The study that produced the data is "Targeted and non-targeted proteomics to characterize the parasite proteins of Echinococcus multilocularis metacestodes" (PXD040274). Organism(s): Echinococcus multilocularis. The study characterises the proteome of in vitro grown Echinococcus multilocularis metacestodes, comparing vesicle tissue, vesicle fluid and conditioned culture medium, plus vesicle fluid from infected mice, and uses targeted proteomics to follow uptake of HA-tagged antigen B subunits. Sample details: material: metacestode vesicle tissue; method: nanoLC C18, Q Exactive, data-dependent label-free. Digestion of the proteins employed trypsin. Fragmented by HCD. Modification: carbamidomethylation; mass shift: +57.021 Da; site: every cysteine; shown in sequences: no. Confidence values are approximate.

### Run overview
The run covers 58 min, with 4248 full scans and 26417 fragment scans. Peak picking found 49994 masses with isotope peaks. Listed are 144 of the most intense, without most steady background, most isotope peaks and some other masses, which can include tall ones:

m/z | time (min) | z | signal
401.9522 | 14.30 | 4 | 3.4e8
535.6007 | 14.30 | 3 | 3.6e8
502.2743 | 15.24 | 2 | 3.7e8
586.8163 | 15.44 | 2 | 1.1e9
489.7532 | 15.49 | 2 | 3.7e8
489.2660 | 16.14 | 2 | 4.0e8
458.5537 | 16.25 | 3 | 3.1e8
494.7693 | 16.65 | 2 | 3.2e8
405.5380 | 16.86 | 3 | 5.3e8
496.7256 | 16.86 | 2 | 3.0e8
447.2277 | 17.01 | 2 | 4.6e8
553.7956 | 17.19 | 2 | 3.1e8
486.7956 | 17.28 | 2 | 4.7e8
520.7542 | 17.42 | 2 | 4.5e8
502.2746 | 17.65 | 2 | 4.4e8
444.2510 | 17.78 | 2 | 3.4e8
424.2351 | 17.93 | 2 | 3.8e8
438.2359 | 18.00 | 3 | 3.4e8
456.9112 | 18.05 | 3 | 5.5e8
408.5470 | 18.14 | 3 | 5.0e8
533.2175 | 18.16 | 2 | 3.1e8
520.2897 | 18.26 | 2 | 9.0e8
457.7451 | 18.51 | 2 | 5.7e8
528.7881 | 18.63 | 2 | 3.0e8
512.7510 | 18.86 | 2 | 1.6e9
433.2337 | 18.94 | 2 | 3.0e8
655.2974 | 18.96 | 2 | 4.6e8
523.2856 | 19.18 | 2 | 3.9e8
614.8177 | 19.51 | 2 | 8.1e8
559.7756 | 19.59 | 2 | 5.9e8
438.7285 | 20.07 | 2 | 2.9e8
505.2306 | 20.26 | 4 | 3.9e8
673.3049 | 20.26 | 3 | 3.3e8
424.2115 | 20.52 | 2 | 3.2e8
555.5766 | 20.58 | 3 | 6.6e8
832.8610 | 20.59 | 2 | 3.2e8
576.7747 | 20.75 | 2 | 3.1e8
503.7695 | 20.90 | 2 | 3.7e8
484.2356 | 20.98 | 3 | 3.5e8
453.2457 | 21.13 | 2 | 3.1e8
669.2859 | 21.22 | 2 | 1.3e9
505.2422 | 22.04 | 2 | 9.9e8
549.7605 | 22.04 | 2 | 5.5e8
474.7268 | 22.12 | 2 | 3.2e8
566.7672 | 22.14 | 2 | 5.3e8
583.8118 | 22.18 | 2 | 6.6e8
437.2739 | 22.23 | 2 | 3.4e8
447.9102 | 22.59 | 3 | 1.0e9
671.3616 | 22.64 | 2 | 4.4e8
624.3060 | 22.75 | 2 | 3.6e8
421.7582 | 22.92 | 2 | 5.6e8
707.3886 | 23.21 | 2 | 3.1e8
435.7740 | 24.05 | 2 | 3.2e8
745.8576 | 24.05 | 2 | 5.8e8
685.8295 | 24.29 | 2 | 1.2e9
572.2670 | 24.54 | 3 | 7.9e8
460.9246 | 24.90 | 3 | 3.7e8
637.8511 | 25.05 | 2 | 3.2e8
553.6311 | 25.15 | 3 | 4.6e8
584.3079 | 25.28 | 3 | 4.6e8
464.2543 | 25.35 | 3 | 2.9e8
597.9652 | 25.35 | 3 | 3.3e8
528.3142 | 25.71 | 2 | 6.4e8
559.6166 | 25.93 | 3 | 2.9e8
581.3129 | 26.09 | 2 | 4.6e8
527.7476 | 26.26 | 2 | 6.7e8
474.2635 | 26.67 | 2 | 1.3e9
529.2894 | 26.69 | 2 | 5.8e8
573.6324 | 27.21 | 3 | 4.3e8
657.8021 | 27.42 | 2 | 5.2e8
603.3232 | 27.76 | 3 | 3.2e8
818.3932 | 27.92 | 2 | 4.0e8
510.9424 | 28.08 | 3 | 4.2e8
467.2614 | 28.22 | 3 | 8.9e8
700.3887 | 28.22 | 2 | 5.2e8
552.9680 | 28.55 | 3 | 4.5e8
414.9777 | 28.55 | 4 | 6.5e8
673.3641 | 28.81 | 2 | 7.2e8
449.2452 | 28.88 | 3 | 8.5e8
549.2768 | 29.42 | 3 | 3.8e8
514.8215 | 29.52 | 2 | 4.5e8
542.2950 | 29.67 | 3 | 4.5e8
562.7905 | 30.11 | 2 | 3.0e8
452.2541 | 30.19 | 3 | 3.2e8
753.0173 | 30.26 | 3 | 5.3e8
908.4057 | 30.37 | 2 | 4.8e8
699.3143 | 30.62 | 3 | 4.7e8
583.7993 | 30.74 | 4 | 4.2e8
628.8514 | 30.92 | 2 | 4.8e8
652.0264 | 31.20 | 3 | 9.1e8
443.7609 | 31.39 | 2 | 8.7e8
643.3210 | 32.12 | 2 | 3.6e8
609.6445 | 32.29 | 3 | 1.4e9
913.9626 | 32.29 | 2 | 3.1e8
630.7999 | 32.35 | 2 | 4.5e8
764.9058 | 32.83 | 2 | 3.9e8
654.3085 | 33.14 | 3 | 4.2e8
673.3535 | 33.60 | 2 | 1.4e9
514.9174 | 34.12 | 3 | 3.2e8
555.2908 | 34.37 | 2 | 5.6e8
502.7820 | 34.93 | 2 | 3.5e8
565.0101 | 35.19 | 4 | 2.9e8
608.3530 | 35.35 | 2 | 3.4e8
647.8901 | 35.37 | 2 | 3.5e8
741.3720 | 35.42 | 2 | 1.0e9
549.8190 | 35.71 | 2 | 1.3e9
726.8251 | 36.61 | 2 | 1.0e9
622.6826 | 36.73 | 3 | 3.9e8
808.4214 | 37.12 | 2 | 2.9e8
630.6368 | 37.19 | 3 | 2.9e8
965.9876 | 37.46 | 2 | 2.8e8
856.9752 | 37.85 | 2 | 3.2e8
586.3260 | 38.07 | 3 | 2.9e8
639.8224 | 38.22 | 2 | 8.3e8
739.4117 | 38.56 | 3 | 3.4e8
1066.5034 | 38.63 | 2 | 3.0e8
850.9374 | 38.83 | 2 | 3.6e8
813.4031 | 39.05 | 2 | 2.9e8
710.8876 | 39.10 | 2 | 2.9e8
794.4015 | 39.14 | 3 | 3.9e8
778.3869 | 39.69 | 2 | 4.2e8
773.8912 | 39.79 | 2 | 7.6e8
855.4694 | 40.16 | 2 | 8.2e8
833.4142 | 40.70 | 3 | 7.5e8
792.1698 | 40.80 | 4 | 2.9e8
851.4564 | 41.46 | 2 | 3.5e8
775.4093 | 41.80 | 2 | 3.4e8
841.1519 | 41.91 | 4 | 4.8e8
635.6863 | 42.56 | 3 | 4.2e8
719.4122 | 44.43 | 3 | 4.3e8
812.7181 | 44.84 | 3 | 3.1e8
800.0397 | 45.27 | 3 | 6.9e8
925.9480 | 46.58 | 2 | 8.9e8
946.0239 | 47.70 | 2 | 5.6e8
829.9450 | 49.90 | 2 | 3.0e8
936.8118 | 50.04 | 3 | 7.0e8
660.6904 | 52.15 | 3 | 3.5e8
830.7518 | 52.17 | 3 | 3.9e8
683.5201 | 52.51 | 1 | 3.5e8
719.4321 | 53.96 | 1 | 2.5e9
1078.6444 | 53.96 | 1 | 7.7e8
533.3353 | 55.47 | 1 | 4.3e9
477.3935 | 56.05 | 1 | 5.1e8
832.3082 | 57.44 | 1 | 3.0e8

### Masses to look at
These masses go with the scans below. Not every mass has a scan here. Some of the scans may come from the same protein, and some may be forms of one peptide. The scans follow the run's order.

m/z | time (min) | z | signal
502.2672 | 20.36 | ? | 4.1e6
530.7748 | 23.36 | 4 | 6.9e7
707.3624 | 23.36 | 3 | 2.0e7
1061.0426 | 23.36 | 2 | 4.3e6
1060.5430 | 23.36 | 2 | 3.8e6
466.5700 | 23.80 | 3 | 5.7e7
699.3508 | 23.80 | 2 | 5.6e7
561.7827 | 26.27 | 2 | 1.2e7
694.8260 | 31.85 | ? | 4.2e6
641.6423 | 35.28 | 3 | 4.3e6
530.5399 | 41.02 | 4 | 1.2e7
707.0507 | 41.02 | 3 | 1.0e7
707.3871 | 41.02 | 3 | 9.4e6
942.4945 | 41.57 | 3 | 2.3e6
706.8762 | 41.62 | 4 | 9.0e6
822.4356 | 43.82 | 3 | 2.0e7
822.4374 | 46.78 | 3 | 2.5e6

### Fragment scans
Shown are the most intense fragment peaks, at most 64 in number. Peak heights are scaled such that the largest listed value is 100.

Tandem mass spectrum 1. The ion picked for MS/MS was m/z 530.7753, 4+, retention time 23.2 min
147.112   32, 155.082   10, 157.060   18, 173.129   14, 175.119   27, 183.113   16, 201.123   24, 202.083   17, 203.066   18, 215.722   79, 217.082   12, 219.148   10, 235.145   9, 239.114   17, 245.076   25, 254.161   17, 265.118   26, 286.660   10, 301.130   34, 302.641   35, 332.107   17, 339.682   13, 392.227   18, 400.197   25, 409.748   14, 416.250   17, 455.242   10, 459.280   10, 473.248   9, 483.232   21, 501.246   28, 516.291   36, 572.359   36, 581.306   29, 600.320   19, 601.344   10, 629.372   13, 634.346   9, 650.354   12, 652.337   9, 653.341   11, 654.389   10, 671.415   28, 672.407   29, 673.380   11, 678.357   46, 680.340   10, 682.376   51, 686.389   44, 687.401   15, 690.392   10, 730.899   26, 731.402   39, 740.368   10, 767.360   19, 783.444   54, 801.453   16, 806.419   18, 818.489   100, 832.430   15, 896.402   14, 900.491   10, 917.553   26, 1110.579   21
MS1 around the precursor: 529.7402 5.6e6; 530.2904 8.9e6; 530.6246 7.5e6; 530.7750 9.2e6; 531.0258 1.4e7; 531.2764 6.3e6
Candidates, best first:
1) VYHTVASNSDEVFVRPTAK - very strong
From: Protein disulfide-isomerase (EmuJ_000094600, A0A087VY02)
What each peak is:
147.112   32 y1, 155.082   10 unassigned, 157.060   18 unassigned, 173.129   14 unassigned, 175.119   27 unassigned, 183.113   16 unassigned, 201.123   24 y2-NH3, 202.083   17 unassigned, 203.066   18 unassigned, 215.722   79 unassigned, 217.082   12 unassigned, 219.148   10 unassigned, 235.145   9 a2, 239.114   17 unassigned, 245.076   25 unassigned, 254.161   17 unassigned, 265.118   26 unassigned, 286.660   10 unassigned, 301.130   34 unassigned, 302.641   35 unassigned, 332.107   17 internal-SDE, 339.682   13 unassigned, 392.227   18 unassigned, 400.197   25 b3, 409.748   14 y7^2, 416.250   17 y4, 455.242   10 unassigned, 459.280   10 y8^2, 473.248   9 a4, 483.232   21 b4-H2O, 501.246   28 b4, 516.291   36 unassigned, 572.359   36 y5, 581.306   29 y10^2, 600.320   19 b5, 601.344   10 unassigned, 629.372   13 unassigned, 634.346   9 unassigned, 650.354   12 unassigned, 652.337   9 unassigned, 653.341   11 b6-H2O, 654.389   10 y6-NH3, 671.415   28 y6, 672.407   29 unassigned, 673.380   11 unassigned, 678.357   46 unassigned, 680.340   10 unassigned, 682.376   51 unassigned, 686.389   44 unassigned, 687.401   15 unassigned, 690.392   10 unassigned, 730.899   26 unassigned, 731.402   39 unassigned, 740.368   10 b7-H2O, 767.360   19 unassigned, 783.444   54 unassigned, 801.453   16 y7-NH3, 806.419   18 unassigned, 818.489   100 y7, 832.430   15 unassigned, 896.402   14 unassigned, 900.491   10 unassigned, 917.553   26 y8, 1110.579   21 unassigned

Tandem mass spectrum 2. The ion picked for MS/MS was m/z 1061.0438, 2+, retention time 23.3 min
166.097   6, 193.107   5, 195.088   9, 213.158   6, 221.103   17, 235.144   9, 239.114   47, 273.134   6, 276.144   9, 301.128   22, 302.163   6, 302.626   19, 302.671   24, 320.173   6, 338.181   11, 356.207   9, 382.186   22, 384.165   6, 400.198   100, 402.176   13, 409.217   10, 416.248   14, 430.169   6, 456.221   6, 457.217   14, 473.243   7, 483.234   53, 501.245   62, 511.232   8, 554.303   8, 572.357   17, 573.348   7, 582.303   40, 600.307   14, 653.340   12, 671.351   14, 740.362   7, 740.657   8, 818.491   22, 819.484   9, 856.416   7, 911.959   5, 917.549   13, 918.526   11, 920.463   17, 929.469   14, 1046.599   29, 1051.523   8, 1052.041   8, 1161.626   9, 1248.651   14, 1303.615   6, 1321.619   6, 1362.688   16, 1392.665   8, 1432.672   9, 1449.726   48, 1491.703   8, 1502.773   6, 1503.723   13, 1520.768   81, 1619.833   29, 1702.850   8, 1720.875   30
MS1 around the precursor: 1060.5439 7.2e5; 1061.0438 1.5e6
Candidates, best first:
1) VYHTVASNSDEVFVRPTAK as its M+1 isotope - very strong
From: Protein disulfide-isomerase (EmuJ_000094600, A0A087VY02)
What each peak is:
166.097   6 unassigned, 193.107   5 unassigned, 195.088   9 unassigned, 213.158   6 unassigned, 221.103   17 internal-HT-H2O, 235.144   9 a2, 239.114   47 internal-HT, 273.134   6 internal-YH-CO, 276.144   9 unassigned, 301.128   22 internal-YH, 302.163   6 unassigned, 302.626   19 unassigned, 302.671   24 unassigned, 320.173   6 internal-HTV-H2O, 338.181   11 internal-HTV, 356.207   9 unassigned, 382.186   22 b3-H2O, 384.165   6 internal-YHT-H2O, 400.198   100 b3, 402.176   13 internal-YHT, 409.217   10 internal-HTVA, 416.248   14 y4, 430.169   6 unassigned, 456.221   6 unassigned, 457.217   14 unassigned, 473.243   7 unassigned, 483.234   53 b4-H2O, 501.245   62 b4, 511.232   8 unassigned, 554.303   8 unassigned, 572.357   17 y5, 573.348   7 unassigned, 582.303   40 b5-H2O, 600.307   14 b5, 653.340   12 b6-H2O, 671.351   14 b6, 740.362   7 b7-H2O, 740.657   8 unassigned, 818.491   22 y7, 819.484   9 unassigned, 856.416   7 unassigned, 911.959   5 unassigned, 917.549   13 y8, 918.526   11 unassigned, 920.463   17 y17-H2O^2, 929.469   14 y17^2, 1046.599   29 y9, 1051.523   8 precursor-H2O^2, 1052.041   8 precursor-NH3^2, 1161.626   9 y10, 1248.651   14 y11, 1303.615   6 unassigned, 1321.619   6 unassigned, 1362.688   16 y12, 1392.665   8 unassigned, 1432.672   9 unassigned, 1449.726   48 y13, 1491.703   8 unassigned, 1502.773   6 y14-H2O, 1503.723   13 y14-NH3, 1520.768   81 y14, 1619.833   29 y15, 1702.850   8 y16-H2O, 1720.875   30 y16

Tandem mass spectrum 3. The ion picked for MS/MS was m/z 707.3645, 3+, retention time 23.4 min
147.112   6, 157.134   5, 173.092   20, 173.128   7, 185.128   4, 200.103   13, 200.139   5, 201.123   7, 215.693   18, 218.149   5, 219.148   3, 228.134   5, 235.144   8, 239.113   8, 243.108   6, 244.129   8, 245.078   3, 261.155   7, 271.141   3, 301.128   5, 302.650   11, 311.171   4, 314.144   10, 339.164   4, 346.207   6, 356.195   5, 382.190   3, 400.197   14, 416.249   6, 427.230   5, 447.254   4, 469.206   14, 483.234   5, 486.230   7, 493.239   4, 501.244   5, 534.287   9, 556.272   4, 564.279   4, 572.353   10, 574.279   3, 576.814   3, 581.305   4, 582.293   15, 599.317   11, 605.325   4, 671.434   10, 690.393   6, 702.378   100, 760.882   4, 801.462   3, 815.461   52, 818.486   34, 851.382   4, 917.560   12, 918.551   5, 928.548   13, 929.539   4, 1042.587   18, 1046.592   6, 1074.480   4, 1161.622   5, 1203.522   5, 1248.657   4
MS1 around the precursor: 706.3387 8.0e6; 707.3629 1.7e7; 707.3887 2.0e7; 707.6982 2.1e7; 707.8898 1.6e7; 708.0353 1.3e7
The same neutral mass as scan 1, at another charge and at about the same time. Recurring here: scan 1's b3, b4, y1, y4, y5, y7 and y8.
Candidates, best first:
1) VYHTVASNSDEVFVRPTAK - very strong
From: Protein disulfide-isomerase (EmuJ_000094600, A0A087VY02)
What each peak is:
147.112   6 y1, 157.134   5 unassigned, 173.092   20 unassigned, 173.128   7 unassigned, 185.128   4 unassigned, 200.103   13 unassigned, 200.139   5 y2-H2O, 201.123   7 y2-NH3, 215.693   18 unassigned, 218.149   5 y2, 219.148   3 unassigned, 228.134   5 unassigned, 235.144   8 a2, 239.113   8 unassigned, 243.108   6 unassigned, 244.129   8 unassigned, 245.078   3 unassigned, 261.155   7 unassigned, 271.141   3 unassigned, 301.128   5 unassigned, 302.650   11 unassigned, 311.171   4 unassigned, 314.144   10 unassigned, 339.164   4 unassigned, 346.207   6 unassigned, 356.195   5 unassigned, 382.190   3 b3-H2O, 400.197   14 b3, 416.249   6 y4, 427.230   5 unassigned, 447.254   4 unassigned, 469.206   14 unassigned, 483.234   5 b4-H2O, 486.230   7 unassigned, 493.239   4 unassigned, 501.244   5 b4, 534.287   9 unassigned, 556.272   4 unassigned, 564.279   4 unassigned, 572.353   10 y5, 574.279   3 unassigned, 576.814   3 unassigned, 581.305   4 unassigned, 582.293   15 unassigned, 599.317   11 unassigned, 605.325   4 unassigned, 671.434   10 unassigned, 690.393   6 unassigned, 702.378   100 unassigned, 760.882   4 y14^2, 801.462   3 y7-NH3, 815.461   52 unassigned, 818.486   34 y7, 851.382   4 unassigned, 917.560   12 y8, 918.551   5 unassigned, 928.548   13 unassigned, 929.539   4 unassigned, 1042.587   18 unassigned, 1046.592   6 y9, 1074.480   4 b10, 1161.622   5 y10, 1203.522   5 b11, 1248.657   4 y11
Probably co-isolated: TAAQNIIPASTGAAK, charge 2, m/z 707.39; its peaks: 173.092 (b2) | 244.129 (b3) | 346.207 (y4) | 447.254 (y5) | 486.230 (b5) | 534.287 (y6) | 599.317 (b6) | 605.325 (y7) | 702.378 (y8) | 815.461 (y9) | 928.548 (y10) | 1042.587 (y11)

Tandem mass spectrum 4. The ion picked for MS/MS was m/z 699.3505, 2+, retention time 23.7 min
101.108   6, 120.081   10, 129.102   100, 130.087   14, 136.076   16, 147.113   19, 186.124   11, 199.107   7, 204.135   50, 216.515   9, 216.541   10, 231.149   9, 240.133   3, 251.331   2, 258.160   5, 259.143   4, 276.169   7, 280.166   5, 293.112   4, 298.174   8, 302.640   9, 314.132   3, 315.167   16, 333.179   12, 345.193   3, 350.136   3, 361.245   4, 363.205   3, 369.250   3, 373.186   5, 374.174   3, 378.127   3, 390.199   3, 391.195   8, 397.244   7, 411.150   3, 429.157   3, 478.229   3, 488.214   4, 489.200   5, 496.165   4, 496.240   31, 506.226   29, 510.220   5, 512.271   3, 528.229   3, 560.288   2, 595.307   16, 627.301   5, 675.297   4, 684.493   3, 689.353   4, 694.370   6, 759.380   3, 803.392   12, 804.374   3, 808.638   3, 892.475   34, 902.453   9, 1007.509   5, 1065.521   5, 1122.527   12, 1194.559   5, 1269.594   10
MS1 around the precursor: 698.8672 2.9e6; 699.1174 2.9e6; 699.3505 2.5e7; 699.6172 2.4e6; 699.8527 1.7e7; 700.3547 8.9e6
Candidates, best first:
1) KFDDPTVVYEGK - very strong
From: Protein disulfide-isomerase (EmuJ_000094600, A0A087VY02)
What each peak is:
101.108   6 a1, 120.081   10 Imm-F, 129.102   100 y1-H2O, 130.087   14 y1-NH3, 136.076   16 Imm-Y, 147.113   19 y1, 186.124   11 y2-H2O, 199.107   7 internal-PT, 204.135   50 y2, 216.515   9 unassigned, 216.541   10 unassigned, 231.149   9 unassigned, 240.133   3 unassigned, 251.331   2 unassigned, 258.160   5 b2-H2O, 259.143   4 b2-NH3, 276.169   7 b2, 280.166   5 internal-PTV-H2O, 293.112   4 internal-YE, 298.174   8 internal-PTV, 302.640   9 unassigned, 314.132   3 internal-DPT, 315.167   16 y3-H2O, 333.179   12 y3, 345.193   3 unassigned, 350.136   3 internal-YEG, 361.245   4 unassigned, 363.205   3 a3, 369.250   3 unassigned, 373.186   5 b3-H2O, 374.174   3 b3-NH3, 378.127   3 internal-FDD, 390.199   3 unassigned, 391.195   8 b3, 397.244   7 internal-PTVV, 411.150   3 unassigned, 429.157   3 internal-DDPT, 478.229   3 y4-H2O, 488.214   4 b4-H2O, 489.200   5 b4-NH3, 496.165   4 unassigned, 496.240   31 y4, 506.226   29 b4, 510.220   5 unassigned, 512.271   3 unassigned, 528.229   3 unassigned, 560.288   2 unassigned, 595.307   16 y5, 627.301   5 unassigned, 675.297   4 unassigned, 684.493   3 unassigned, 689.353   4 internal-PTVVYE, 694.370   6 y6, 759.380   3 unassigned, 803.392   12 b7, 804.374   3 unassigned, 808.638   3 unassigned, 892.475   34 y8, 902.453   9 b8, 1007.509   5 y9, 1065.521   5 b9, 1122.527   12 y10, 1194.559   5 b10, 1269.594   10 y11

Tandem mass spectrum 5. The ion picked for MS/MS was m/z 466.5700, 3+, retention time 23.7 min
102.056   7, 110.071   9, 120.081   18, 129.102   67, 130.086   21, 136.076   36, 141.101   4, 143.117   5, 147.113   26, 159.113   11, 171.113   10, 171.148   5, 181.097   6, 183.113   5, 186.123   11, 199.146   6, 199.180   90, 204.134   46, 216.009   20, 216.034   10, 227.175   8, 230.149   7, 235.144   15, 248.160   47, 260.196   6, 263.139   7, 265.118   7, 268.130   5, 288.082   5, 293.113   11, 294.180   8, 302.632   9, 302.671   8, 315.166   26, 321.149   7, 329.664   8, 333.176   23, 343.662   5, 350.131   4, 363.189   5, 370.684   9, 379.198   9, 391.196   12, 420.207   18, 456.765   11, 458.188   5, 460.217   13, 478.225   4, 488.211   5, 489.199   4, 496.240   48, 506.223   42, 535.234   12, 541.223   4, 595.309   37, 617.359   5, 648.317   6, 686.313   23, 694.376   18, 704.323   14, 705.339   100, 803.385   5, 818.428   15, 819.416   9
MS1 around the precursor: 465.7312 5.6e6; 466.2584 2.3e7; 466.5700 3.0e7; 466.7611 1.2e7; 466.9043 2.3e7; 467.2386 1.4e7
Same neutral mass as scan 4, in a different charge state and at about the same time. Shared peaks include scan 4's b4, b7, y1, y2, y3, y4, y5 and y6.
Candidates, best first:
1) KFDDPTVVYEGK - very strong
From: Protein disulfide-isomerase (EmuJ_000094600, A0A087VY02)
What each peak is:
102.056   7 Imm-E, 110.071   9 unassigned, 120.081   18 Imm-F, 129.102   67 y1-H2O, 130.086   21 y1-NH3, 136.076   36 Imm-Y, 141.101   4 unassigned, 143.117   5 unassigned, 147.113   26 y1, 159.113   11 unassigned, 171.113   10 unassigned, 171.148   5 unassigned, 181.097   6 unassigned, 183.113   5 unassigned, 186.123   11 y2-H2O, 199.146   6 unassigned, 199.180   90 unassigned, 204.134   46 y2, 216.009   20 unassigned, 216.034   10 unassigned, 227.175   8 unassigned, 230.149   7 unassigned, 235.144   15 unassigned, 248.160   47 unassigned, 260.196   6 unassigned, 263.139   7 unassigned, 265.118   7 unassigned, 268.130   5 unassigned, 288.082   5 unassigned, 293.113   11 unassigned, 294.180   8 unassigned, 302.632   9 unassigned, 302.671   8 unassigned, 315.166   26 y3-H2O, 321.149   7 unassigned, 329.664   8 unassigned, 333.176   23 y3, 343.662   5 b6-H2O^2, 350.131   4 unassigned, 363.189   5 unassigned, 370.684   9 unassigned, 379.198   9 unassigned, 391.196   12 b3, 420.207   18 unassigned, 456.765   11 unassigned, 458.188   5 unassigned, 460.217   13 unassigned, 478.225   4 y4-H2O, 488.211   5 b4-H2O, 489.199   4 b4-NH3, 496.240   48 y4, 506.223   42 b4, 535.234   12 unassigned, 541.223   4 unassigned, 595.309   37 y5, 617.359   5 unassigned, 648.317   6 unassigned, 686.313   23 b6-H2O, 694.376   18 y6, 704.323   14 b6, 705.339   100 unassigned, 803.385   5 b7, 818.428   15 unassigned, 819.416   9 unassigned
Probably co-isolated: IIGLDGDTK, charge 2, m/z 466.26; its peaks: 227.175 (b2) | 248.160 (y2) | 363.189 (y3) | 420.207 (y4) | 535.234 (y5) | 648.317 (y6) | 705.339 (y7) | 818.428 (y8)

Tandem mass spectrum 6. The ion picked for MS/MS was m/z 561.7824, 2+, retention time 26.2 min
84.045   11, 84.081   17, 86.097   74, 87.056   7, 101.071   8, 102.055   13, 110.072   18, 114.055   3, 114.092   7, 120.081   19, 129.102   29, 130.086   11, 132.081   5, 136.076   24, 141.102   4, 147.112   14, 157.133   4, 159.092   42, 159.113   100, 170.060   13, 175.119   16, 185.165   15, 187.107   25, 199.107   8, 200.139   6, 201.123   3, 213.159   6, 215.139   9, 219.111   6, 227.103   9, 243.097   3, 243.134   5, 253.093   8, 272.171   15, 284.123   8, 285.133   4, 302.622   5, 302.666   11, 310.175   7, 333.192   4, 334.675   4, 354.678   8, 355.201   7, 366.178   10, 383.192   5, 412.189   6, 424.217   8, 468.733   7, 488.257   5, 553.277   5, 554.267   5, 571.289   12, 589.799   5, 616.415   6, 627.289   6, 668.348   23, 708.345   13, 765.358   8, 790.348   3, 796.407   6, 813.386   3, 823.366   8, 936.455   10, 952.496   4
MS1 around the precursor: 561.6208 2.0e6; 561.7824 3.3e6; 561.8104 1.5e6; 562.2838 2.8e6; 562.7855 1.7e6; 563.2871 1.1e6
Candidates, best first:
1) SVLDHFNYK - very strong
From: Protein disulfide-isomerase (EmuJ_000094600, A0A087VY02)
What each peak is:
84.045   11 unassigned, 84.081   17 Imm-K-NH3, 86.097   74 Imm-L/I, 87.056   7 Imm-N, 101.071   8 unassigned, 102.055   13 unassigned, 110.072   18 Imm-H, 114.055   3 unassigned, 114.092   7 unassigned, 120.081   19 Imm-F, 129.102   29 y1-H2O, 130.086   11 y1-NH3, 132.081   5 unassigned, 136.076   24 Imm-Y, 141.102   4 unassigned, 147.112   14 y1, 157.133   4 unassigned, 159.092   42 unassigned, 159.113   100 a2, 170.060   13 unassigned, 175.119   16 unassigned, 185.165   15 internal-VL-CO, 187.107   25 b2, 199.107   8 unassigned, 200.139   6 unassigned, 201.123   3 unassigned, 213.159   6 internal-VL, 215.139   9 unassigned, 219.111   6 unassigned, 227.103   9 unassigned, 243.097   3 unassigned, 243.134   5 unassigned, 253.093   8 internal-DH, 272.171   15 unassigned, 284.123   8 unassigned, 285.133   4 internal-HF, 302.622   5 unassigned, 302.666   11 unassigned, 310.175   7 y2, 333.192   4 unassigned, 334.675   4 unassigned, 354.678   8 y5^2, 355.201   7 unassigned, 366.178   10 internal-LDH, 383.192   5 unassigned, 412.189   6 y6^2, 424.217   8 y3, 468.733   7 y7^2, 488.257   5 unassigned, 553.277   5 y4-H2O, 554.267   5 unassigned, 571.289   12 y4, 589.799   5 unassigned, 616.415   6 unassigned, 627.289   6 unassigned, 668.348   23 unassigned, 708.345   13 y5, 765.358   8 unassigned, 790.348   3 unassigned, 796.407   6 unassigned, 813.386   3 b7, 823.366   8 y6, 936.455   10 y7, 952.496   4 unassigned

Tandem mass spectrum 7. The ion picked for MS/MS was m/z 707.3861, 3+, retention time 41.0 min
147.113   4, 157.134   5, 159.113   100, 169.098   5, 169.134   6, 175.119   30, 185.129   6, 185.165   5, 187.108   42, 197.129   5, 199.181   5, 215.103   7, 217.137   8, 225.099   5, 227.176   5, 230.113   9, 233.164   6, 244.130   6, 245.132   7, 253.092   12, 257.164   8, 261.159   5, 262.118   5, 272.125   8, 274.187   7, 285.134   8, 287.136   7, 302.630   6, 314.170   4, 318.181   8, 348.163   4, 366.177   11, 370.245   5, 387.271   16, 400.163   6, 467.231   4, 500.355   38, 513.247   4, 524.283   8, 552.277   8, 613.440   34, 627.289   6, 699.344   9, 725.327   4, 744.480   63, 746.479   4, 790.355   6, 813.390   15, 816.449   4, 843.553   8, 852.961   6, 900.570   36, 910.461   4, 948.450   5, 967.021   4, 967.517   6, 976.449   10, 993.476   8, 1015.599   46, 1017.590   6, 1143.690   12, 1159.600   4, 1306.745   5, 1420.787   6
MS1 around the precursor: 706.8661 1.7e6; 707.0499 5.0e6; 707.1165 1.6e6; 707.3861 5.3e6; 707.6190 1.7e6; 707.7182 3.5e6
Candidates, best first:
1) SVLDHFNYKDGVMIIIVR as its M+1 isotope - very strong
From: Protein disulfide-isomerase (EmuJ_000094600, A0A087VY02)
What each peak is:
147.113   4 unassigned, 157.134   5 unassigned, 159.113   100 a2, 169.098   5 b2-H2O, 169.134   6 unassigned, 175.119   30 y1, 185.129   6 unassigned, 185.165   5 unassigned, 187.108   42 b2, 197.129   5 unassigned, 199.181   5 internal-II-CO, 215.103   7 unassigned, 217.137   8 internal-MI-CO, 225.099   5 internal-DH-CO, 227.176   5 internal-II, 230.113   9 unassigned, 233.164   6 unassigned, 244.130   6 internal-KD, 245.132   7 internal-MI, 253.092   12 internal-DH, 257.164   8 unassigned, 261.159   5 unassigned, 262.118   5 internal-FN, 272.125   8 internal-DGV, 274.187   7 y2, 285.134   8 internal-HF, 287.136   7 unassigned, 302.630   6 unassigned, 314.170   4 unassigned, 318.181   8 unassigned, 348.163   4 unassigned, 366.177   11 internal-LDH, 370.245   5 y3-NH3, 387.271   16 y3, 400.163   6 internal-DHF, 467.231   4 unassigned, 500.355   38 y4, 513.247   4 internal-LDHF, 524.283   8 a5, 552.277   8 b5, 613.440   34 y5, 627.289   6 unassigned, 699.344   9 b6, 725.327   4 unassigned, 744.480   63 y6, 746.479   4 unassigned, 790.355   6 unassigned, 813.390   15 b7, 816.449   4 unassigned, 843.553   8 y7, 852.961   6 y14^2, 900.570   36 y8, 910.461   4 unassigned, 948.450   5 a8, 967.021   4 y16^2, 967.517   6 y16^2 M+1, 976.449   10 b8, 993.476   8 unassigned, 1015.599   46 y9, 1017.590   6 unassigned, 1143.690   12 y10, 1159.600   4 unassigned, 1306.745   5 y11, 1420.787   6 y12

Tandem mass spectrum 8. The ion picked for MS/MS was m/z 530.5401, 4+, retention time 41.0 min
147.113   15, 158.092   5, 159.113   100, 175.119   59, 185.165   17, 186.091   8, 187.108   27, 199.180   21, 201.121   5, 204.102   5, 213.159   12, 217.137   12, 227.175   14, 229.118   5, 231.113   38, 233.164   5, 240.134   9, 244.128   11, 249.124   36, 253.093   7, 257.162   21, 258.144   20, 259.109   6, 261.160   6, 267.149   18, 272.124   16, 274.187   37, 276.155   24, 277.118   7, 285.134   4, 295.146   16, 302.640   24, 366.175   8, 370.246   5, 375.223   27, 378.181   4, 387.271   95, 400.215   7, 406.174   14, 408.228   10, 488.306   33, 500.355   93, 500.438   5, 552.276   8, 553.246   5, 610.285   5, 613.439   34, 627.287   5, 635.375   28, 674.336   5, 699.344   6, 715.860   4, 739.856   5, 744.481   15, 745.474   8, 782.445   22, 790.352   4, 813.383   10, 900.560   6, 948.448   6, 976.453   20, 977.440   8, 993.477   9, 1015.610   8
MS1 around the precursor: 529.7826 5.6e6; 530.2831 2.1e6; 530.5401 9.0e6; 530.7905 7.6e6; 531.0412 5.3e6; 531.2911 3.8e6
Candidates, best first:
1) SVLDHFNYKDGVMIIIVR - very strong
From: Protein disulfide-isomerase (EmuJ_000094600, A0A087VY02)
What each peak is:
147.113   15 unassigned, 158.092   5 y1-NH3, 159.113   100 a2, 175.119   59 y1, 185.165   17 internal-VL-CO, 186.091   8 unassigned, 187.108   27 b2, 199.180   21 internal-II-CO, 201.121   5 unassigned, 204.102   5 unassigned, 213.159   12 internal-VL, 217.137   12 unassigned, 227.175   14 internal-II, 229.118   5 internal-LD, 231.113   38 unassigned, 233.164   5 unassigned, 240.134   9 unassigned, 244.128   11 internal-KD, 249.124   36 unassigned, 253.093   7 internal-DH, 257.162   21 y2-NH3, 258.144   20 unassigned, 259.109   6 unassigned, 261.160   6 unassigned, 267.149   18 unassigned, 272.124   16 internal-DGV, 274.187   37 y2, 276.155   24 unassigned, 277.118   7 unassigned, 285.134   4 internal-HF, 295.146   16 unassigned, 302.640   24 unassigned, 366.175   8 internal-LDH, 370.246   5 y3-NH3, 375.223   27 unassigned, 378.181   4 unassigned, 387.271   95 y3, 400.215   7 unassigned, 406.174   14 unassigned, 408.228   10 unassigned, 488.306   33 unassigned, 500.355   93 y4, 500.438   5 unassigned, 552.276   8 b5, 553.246   5 unassigned, 610.285   5 b10^2, 613.439   34 y5, 627.287   5 unassigned, 635.375   28 unassigned, 674.336   5 unassigned, 699.344   6 b6, 715.860   4 unassigned, 739.856   5 unassigned, 744.481   15 y6, 745.474   8 unassigned, 782.445   22 unassigned, 790.352   4 unassigned, 813.383   10 b7, 900.560   6 y8, 948.448   6 unassigned, 976.453   20 b8, 977.440   8 unassigned, 993.477   9 unassigned, 1015.610   8 unassigned
Probably co-isolated: EFFFLVEK, charge 2, m/z 529.78; its peaks: 147.113 (y1) | 276.155 (y2) | 277.118 (b2) | 375.223 (y3) | 488.306 (y4) | 635.375 (y5) | 782.445 (y6)

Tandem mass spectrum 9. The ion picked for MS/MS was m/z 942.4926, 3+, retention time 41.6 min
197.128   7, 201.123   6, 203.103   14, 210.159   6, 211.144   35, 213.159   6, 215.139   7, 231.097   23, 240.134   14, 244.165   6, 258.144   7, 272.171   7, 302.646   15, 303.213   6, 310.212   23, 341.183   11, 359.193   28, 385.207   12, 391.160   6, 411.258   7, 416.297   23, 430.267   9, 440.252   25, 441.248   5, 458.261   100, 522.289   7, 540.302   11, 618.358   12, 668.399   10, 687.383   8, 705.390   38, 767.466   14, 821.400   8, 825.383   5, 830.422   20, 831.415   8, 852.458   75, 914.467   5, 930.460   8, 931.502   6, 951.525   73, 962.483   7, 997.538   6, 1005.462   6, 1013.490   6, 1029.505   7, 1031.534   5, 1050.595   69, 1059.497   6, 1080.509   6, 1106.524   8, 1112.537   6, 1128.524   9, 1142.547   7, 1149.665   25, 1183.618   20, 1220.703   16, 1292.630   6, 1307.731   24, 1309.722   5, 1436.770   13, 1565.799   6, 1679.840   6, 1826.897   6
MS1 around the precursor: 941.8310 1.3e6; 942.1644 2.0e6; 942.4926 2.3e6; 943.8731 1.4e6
Candidates, best first:
1) TEKVPLVTEFN[Deamidated]EESAVVVFSSDIKR as its M+1 isotope - strong
From: Protein disulfide-isomerase (EmuJ_000094600, A0A087VY02)
What each peak is:
197.128   7 internal-VP, 201.123   6 internal-VT, 203.103   14 a2, 210.159   6 unassigned, 211.144   35 internal-PL, 213.159   6 internal-LV, 215.139   7 unassigned, 231.097   23 b2, 240.134   14 internal-EK-H2O, 244.165   6 unassigned, 258.144   7 internal-EK, 272.171   7 unassigned, 302.646   15 unassigned, 303.213   6 y2, 310.212   23 internal-VPL, 341.183   11 b3-H2O, 359.193   28 b3, 385.207   12 unassigned, 391.160   6 unassigned, 411.258   7 internal-PLVT, 416.297   23 y3, 430.267   9 a4, 440.252   25 b4-H2O, 441.248   5 unassigned, 458.261   100 b4, 522.289   7 unassigned, 540.302   11 internal-PLVTE, 618.358   12 y5, 668.399   10 b6, 687.383   8 y6-H2O, 705.390   38 y6, 767.466   14 b7, 821.400   8 unassigned, 825.383   5 unassigned, 830.422   20 unassigned, 831.415   8 unassigned, 852.458   75 y7, 914.467   5 y16^2, 930.460   8 unassigned, 931.502   6 unassigned, 951.525   73 y8, 962.483   7 unassigned, 997.538   6 unassigned, 1005.462   6 unassigned, 1013.490   6 unassigned, 1029.505   7 y18^2, 1031.534   5 unassigned, 1050.595   69 y9, 1059.497   6 unassigned, 1080.509   6 unassigned, 1106.524   8 unassigned, 1112.537   6 unassigned, 1128.524   9 unassigned, 1142.547   7 unassigned, 1149.665   25 y10, 1183.618   20 unassigned, 1220.703   16 y11, 1292.630   6 unassigned, 1307.731   24 y12, 1309.722   5 unassigned, 1436.770   13 y13, 1565.799   6 y14, 1679.840   6 unassigned, 1826.897   6 unassigned

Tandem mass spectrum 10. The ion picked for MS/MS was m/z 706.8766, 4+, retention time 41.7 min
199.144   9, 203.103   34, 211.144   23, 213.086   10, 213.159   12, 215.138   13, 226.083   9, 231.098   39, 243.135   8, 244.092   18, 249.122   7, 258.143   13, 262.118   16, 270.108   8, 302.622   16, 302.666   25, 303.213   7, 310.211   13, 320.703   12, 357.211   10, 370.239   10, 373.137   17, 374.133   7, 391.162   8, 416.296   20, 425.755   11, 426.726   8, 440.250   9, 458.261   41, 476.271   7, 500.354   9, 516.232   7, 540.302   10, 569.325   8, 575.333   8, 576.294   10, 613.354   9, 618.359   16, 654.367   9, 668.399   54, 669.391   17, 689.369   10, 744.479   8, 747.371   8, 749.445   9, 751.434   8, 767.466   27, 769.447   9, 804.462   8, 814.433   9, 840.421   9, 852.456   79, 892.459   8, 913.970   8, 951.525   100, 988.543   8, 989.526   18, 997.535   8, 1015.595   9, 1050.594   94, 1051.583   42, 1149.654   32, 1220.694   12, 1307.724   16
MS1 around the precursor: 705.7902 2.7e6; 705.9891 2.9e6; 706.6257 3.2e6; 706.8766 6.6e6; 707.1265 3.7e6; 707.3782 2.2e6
Candidates, best first:
1) TEKVPLVTEFNEESAVVVFSSDIKR as its M+1 isotope - very strong
From: Protein disulfide-isomerase (EmuJ_000094600, A0A087VY02)
What each peak is:
199.144   9 internal-VV, 203.103   34 a2, 211.144   23 internal-PL, 213.086   10 b2-H2O, 213.159   12 internal-LV, 215.138   13 unassigned, 226.083   9 internal-NE-H2O, 231.098   39 b2, 243.135   8 unassigned, 244.092   18 internal-NE, 249.122   7 unassigned, 258.143   13 internal-EK, 262.118   16 internal-FN, 270.108   8 unassigned, 302.622   16 unassigned, 302.666   25 unassigned, 303.213   7 y2, 310.211   13 internal-VPL, 320.703   12 unassigned, 357.211   10 internal-EKV, 370.239   10 unassigned, 373.137   17 internal-NEE, 374.133   7 unassigned, 391.162   8 internal-EFN, 416.296   20 y3, 425.755   11 b8-H2O^2, 426.726   8 y7^2, 440.250   9 b4-H2O, 458.261   41 b4, 476.271   7 y8^2, 500.354   9 unassigned, 516.232   7 unassigned, 540.302   10 internal-PLVTE, 569.325   8 unassigned, 575.333   8 y10^2, 576.294   10 unassigned, 613.354   9 unassigned, 618.359   16 y5, 654.367   9 y12^2, 668.399   54 b6, 669.391   17 unassigned, 689.369   10 unassigned, 744.479   8 unassigned, 747.371   8 unassigned, 749.445   9 b7-H2O, 751.434   8 unassigned, 767.466   27 b7, 769.447   9 unassigned, 804.462   8 unassigned, 814.433   9 unassigned, 840.421   9 y15^2, 852.456   79 y7, 892.459   8 unassigned, 913.970   8 y16^2, 951.525   100 y8, 988.543   8 unassigned, 989.526   18 unassigned, 997.535   8 unassigned, 1015.595   9 unassigned, 1050.594   94 y9, 1051.583   42 unassigned, 1149.654   32 y10, 1220.694   12 y11, 1307.724   16 y12

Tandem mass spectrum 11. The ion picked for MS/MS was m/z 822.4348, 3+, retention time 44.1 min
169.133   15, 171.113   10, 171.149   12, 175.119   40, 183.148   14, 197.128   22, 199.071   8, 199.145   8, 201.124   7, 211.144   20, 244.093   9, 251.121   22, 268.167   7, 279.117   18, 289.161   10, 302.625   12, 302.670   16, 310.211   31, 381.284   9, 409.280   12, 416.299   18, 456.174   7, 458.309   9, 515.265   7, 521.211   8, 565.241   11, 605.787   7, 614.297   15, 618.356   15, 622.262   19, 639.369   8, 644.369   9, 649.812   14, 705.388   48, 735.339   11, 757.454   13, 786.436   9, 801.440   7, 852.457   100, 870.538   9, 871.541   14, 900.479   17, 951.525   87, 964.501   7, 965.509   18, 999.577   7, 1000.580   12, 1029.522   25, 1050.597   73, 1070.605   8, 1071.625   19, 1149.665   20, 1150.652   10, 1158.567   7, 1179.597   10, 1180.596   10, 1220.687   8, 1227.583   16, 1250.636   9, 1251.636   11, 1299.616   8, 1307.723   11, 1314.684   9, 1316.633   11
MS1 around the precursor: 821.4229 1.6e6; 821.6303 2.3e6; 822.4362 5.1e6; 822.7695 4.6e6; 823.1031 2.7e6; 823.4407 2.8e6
Candidates, best first:
1) VPLVTEFNEESAVVVFSSDIKR - strong
From: Protein disulfide-isomerase (EmuJ_000094600, A0A087VY02)
What each peak is:
169.133   15 a2, 171.113   10 unassigned, 171.149   12 internal-VV-CO, 175.119   40 y1, 183.148   14 internal-PL-CO, 197.128   22 b2, 199.071   8 unassigned, 199.145   8 internal-VV, 201.124   7 internal-VT, 211.144   20 internal-PL, 244.093   9 internal-NE, 251.121   22 unassigned, 268.167   7 unassigned, 279.117   18 unassigned, 289.161   10 unassigned, 302.625   12 unassigned, 302.670   16 unassigned, 310.211   31 b3, 381.284   9 a4, 409.280   12 b4, 416.299   18 y3, 456.174   7 unassigned, 458.309   9 unassigned, 515.265   7 unassigned, 521.211   8 unassigned, 565.241   11 unassigned, 605.787   7 unassigned, 614.297   15 unassigned, 618.356   15 y5, 622.262   19 unassigned, 639.369   8 b6, 644.369   9 unassigned, 649.812   14 unassigned, 705.388   48 y6, 735.339   11 unassigned, 757.454   13 unassigned, 786.436   9 b7, 801.440   7 unassigned, 852.457   100 y7, 870.538   9 unassigned, 871.541   14 unassigned, 900.479   17 b8, 951.525   87 y8, 964.501   7 unassigned, 965.509   18 unassigned, 999.577   7 unassigned, 1000.580   12 unassigned, 1029.522   25 b9, 1050.597   73 y9, 1070.605   8 unassigned, 1071.625   19 unassigned, 1149.665   20 y10, 1150.652   10 unassigned, 1158.567   7 b10, 1179.597   10 unassigned, 1180.596   10 unassigned, 1220.687   8 y11, 1227.583   16 b11-H2O, 1250.636   9 unassigned, 1251.636   11 unassigned, 1299.616   8 b12-NH3, 1307.723   11 y12, 1314.684   9 unassigned, 1316.633   11 b12
Probably co-isolated: GIGTNEAEIIEILGGR, charge 2, m/z 821.45; its peaks: 171.113 (b2) | 289.161 (y3) | 644.369 (y6) | 757.454 (y7) | 870.538 (y8) | 999.577 (y9)

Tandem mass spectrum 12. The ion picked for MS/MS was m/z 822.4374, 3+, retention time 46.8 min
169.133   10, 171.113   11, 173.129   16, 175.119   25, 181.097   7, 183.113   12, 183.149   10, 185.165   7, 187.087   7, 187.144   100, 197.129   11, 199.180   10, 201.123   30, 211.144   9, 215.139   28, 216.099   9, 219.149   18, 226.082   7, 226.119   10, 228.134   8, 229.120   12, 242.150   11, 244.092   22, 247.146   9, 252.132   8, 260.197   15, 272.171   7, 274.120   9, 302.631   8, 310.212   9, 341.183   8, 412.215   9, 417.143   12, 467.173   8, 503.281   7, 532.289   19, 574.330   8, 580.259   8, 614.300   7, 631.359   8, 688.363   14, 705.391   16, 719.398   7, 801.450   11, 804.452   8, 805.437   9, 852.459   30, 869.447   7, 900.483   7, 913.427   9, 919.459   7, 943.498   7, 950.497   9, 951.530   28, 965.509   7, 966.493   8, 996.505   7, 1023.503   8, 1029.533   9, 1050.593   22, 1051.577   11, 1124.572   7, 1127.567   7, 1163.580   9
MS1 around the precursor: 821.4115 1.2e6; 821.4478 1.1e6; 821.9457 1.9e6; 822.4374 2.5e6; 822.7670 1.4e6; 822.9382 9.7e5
The same precursor as scan 11, but 3 min later. Recurring here: scan 11's b3, b8, b9, y1, y6, y7, y8 and y9.
Candidates, best first:
1) VPLVTEFNEESAVVVFSSDIKR - strong
From: Protein disulfide-isomerase (EmuJ_000094600, A0A087VY02)
What each peak is:
169.133   10 a2, 171.113   11 unassigned, 173.129   16 unassigned, 175.119   25 y1, 181.097   7 unassigned, 183.113   12 unassigned, 183.149   10 unassigned, 185.165   7 unassigned, 187.087   7 unassigned, 187.144   100 unassigned, 197.129   11 b2, 199.180   10 unassigned, 201.123   30 unassigned, 211.144   9 unassigned, 215.139   28 unassigned, 216.099   9 unassigned, 219.149   18 unassigned, 226.082   7 unassigned, 226.119   10 unassigned, 228.134   8 unassigned, 229.120   12 unassigned, 242.150   11 unassigned, 244.092   22 unassigned, 247.146   9 unassigned, 252.132   8 unassigned, 260.197   15 unassigned, 272.171   7 unassigned, 274.120   9 unassigned, 302.631   8 unassigned, 310.212   9 b3, 341.183   8 unassigned, 412.215   9 unassigned, 417.143   12 unassigned, 467.173   8 unassigned, 503.281   7 unassigned, 532.289   19 unassigned, 574.330   8 unassigned, 580.259   8 unassigned, 614.300   7 unassigned, 631.359   8 unassigned, 688.363   14 y6-NH3, 705.391   16 y6, 719.398   7 unassigned, 801.450   11 unassigned, 804.452   8 unassigned, 805.437   9 unassigned, 852.459   30 y7, 869.447   7 unassigned, 900.483   7 b8, 913.427   9 unassigned, 919.459   7 unassigned, 943.498   7 unassigned, 950.497   9 unassigned, 951.530   28 y8, 965.509   7 unassigned, 966.493   8 unassigned, 996.505   7 unassigned, 1023.503   8 unassigned, 1029.533   9 b9, 1050.593   22 y9, 1051.577   11 unassigned, 1124.572   7 unassigned, 1127.567   7 unassigned, 1163.580   9 unassigned

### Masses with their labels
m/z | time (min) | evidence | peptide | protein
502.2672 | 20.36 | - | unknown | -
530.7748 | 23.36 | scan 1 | VYHTVASNSDEVFVRPTAK | Protein disulfide-isomerase (A0A087VY02)
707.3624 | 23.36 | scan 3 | VYHTVASNSDEVFVRPTAK | Protein disulfide-isomerase (A0A087VY02)
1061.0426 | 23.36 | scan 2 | VYHTVASNSDEVFVRPTAK as its M+1 isotope | Protein disulfide-isomerase (A0A087VY02)
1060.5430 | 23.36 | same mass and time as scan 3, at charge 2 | VYHTVASNSDEVFVRPTAK | Protein disulfide-isomerase (A0A087VY02)
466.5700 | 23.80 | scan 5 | KFDDPTVVYEGK | Protein disulfide-isomerase (A0A087VY02)
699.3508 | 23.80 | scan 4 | KFDDPTVVYEGK | Protein disulfide-isomerase (A0A087VY02)
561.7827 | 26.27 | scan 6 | SVLDHFNYK | Protein disulfide-isomerase (A0A087VY02)
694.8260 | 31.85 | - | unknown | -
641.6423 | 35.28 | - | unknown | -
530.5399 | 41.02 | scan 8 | SVLDHFNYKDGVMIIIVR | Protein disulfide-isomerase (A0A087VY02)
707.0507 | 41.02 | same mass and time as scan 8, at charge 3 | SVLDHFNYKDGVMIIIVR | Protein disulfide-isomerase (A0A087VY02)
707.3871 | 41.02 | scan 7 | SVLDHFNYKDGVMIIIVR as its M+1 isotope | Protein disulfide-isomerase (A0A087VY02)
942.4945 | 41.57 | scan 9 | TEKVPLVTEFN[Deamidated]EESAVVVFSSDIKR as its M+1 isotope | Protein disulfide-isomerase (A0A087VY02)
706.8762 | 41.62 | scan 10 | TEKVPLVTEFNEESAVVVFSSDIKR as its M+1 isotope | Protein disulfide-isomerase (A0A087VY02)
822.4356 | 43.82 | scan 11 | VPLVTEFNEESAVVVFSSDIKR | Protein disulfide-isomerase (A0A087VY02)
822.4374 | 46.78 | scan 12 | VPLVTEFNEESAVVVFSSDIKR | Protein disulfide-isomerase (A0A087VY02)

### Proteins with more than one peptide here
- Scans 1, 2, 3, 4, 5, 6, 7, 8, 9, 10, 11 and 12: 6 peptides of Protein disulfide-isomerase (EmuJ_000094600, A0A087VY02). These scans cover residues 167-215 and 227-251 of its 530 residues.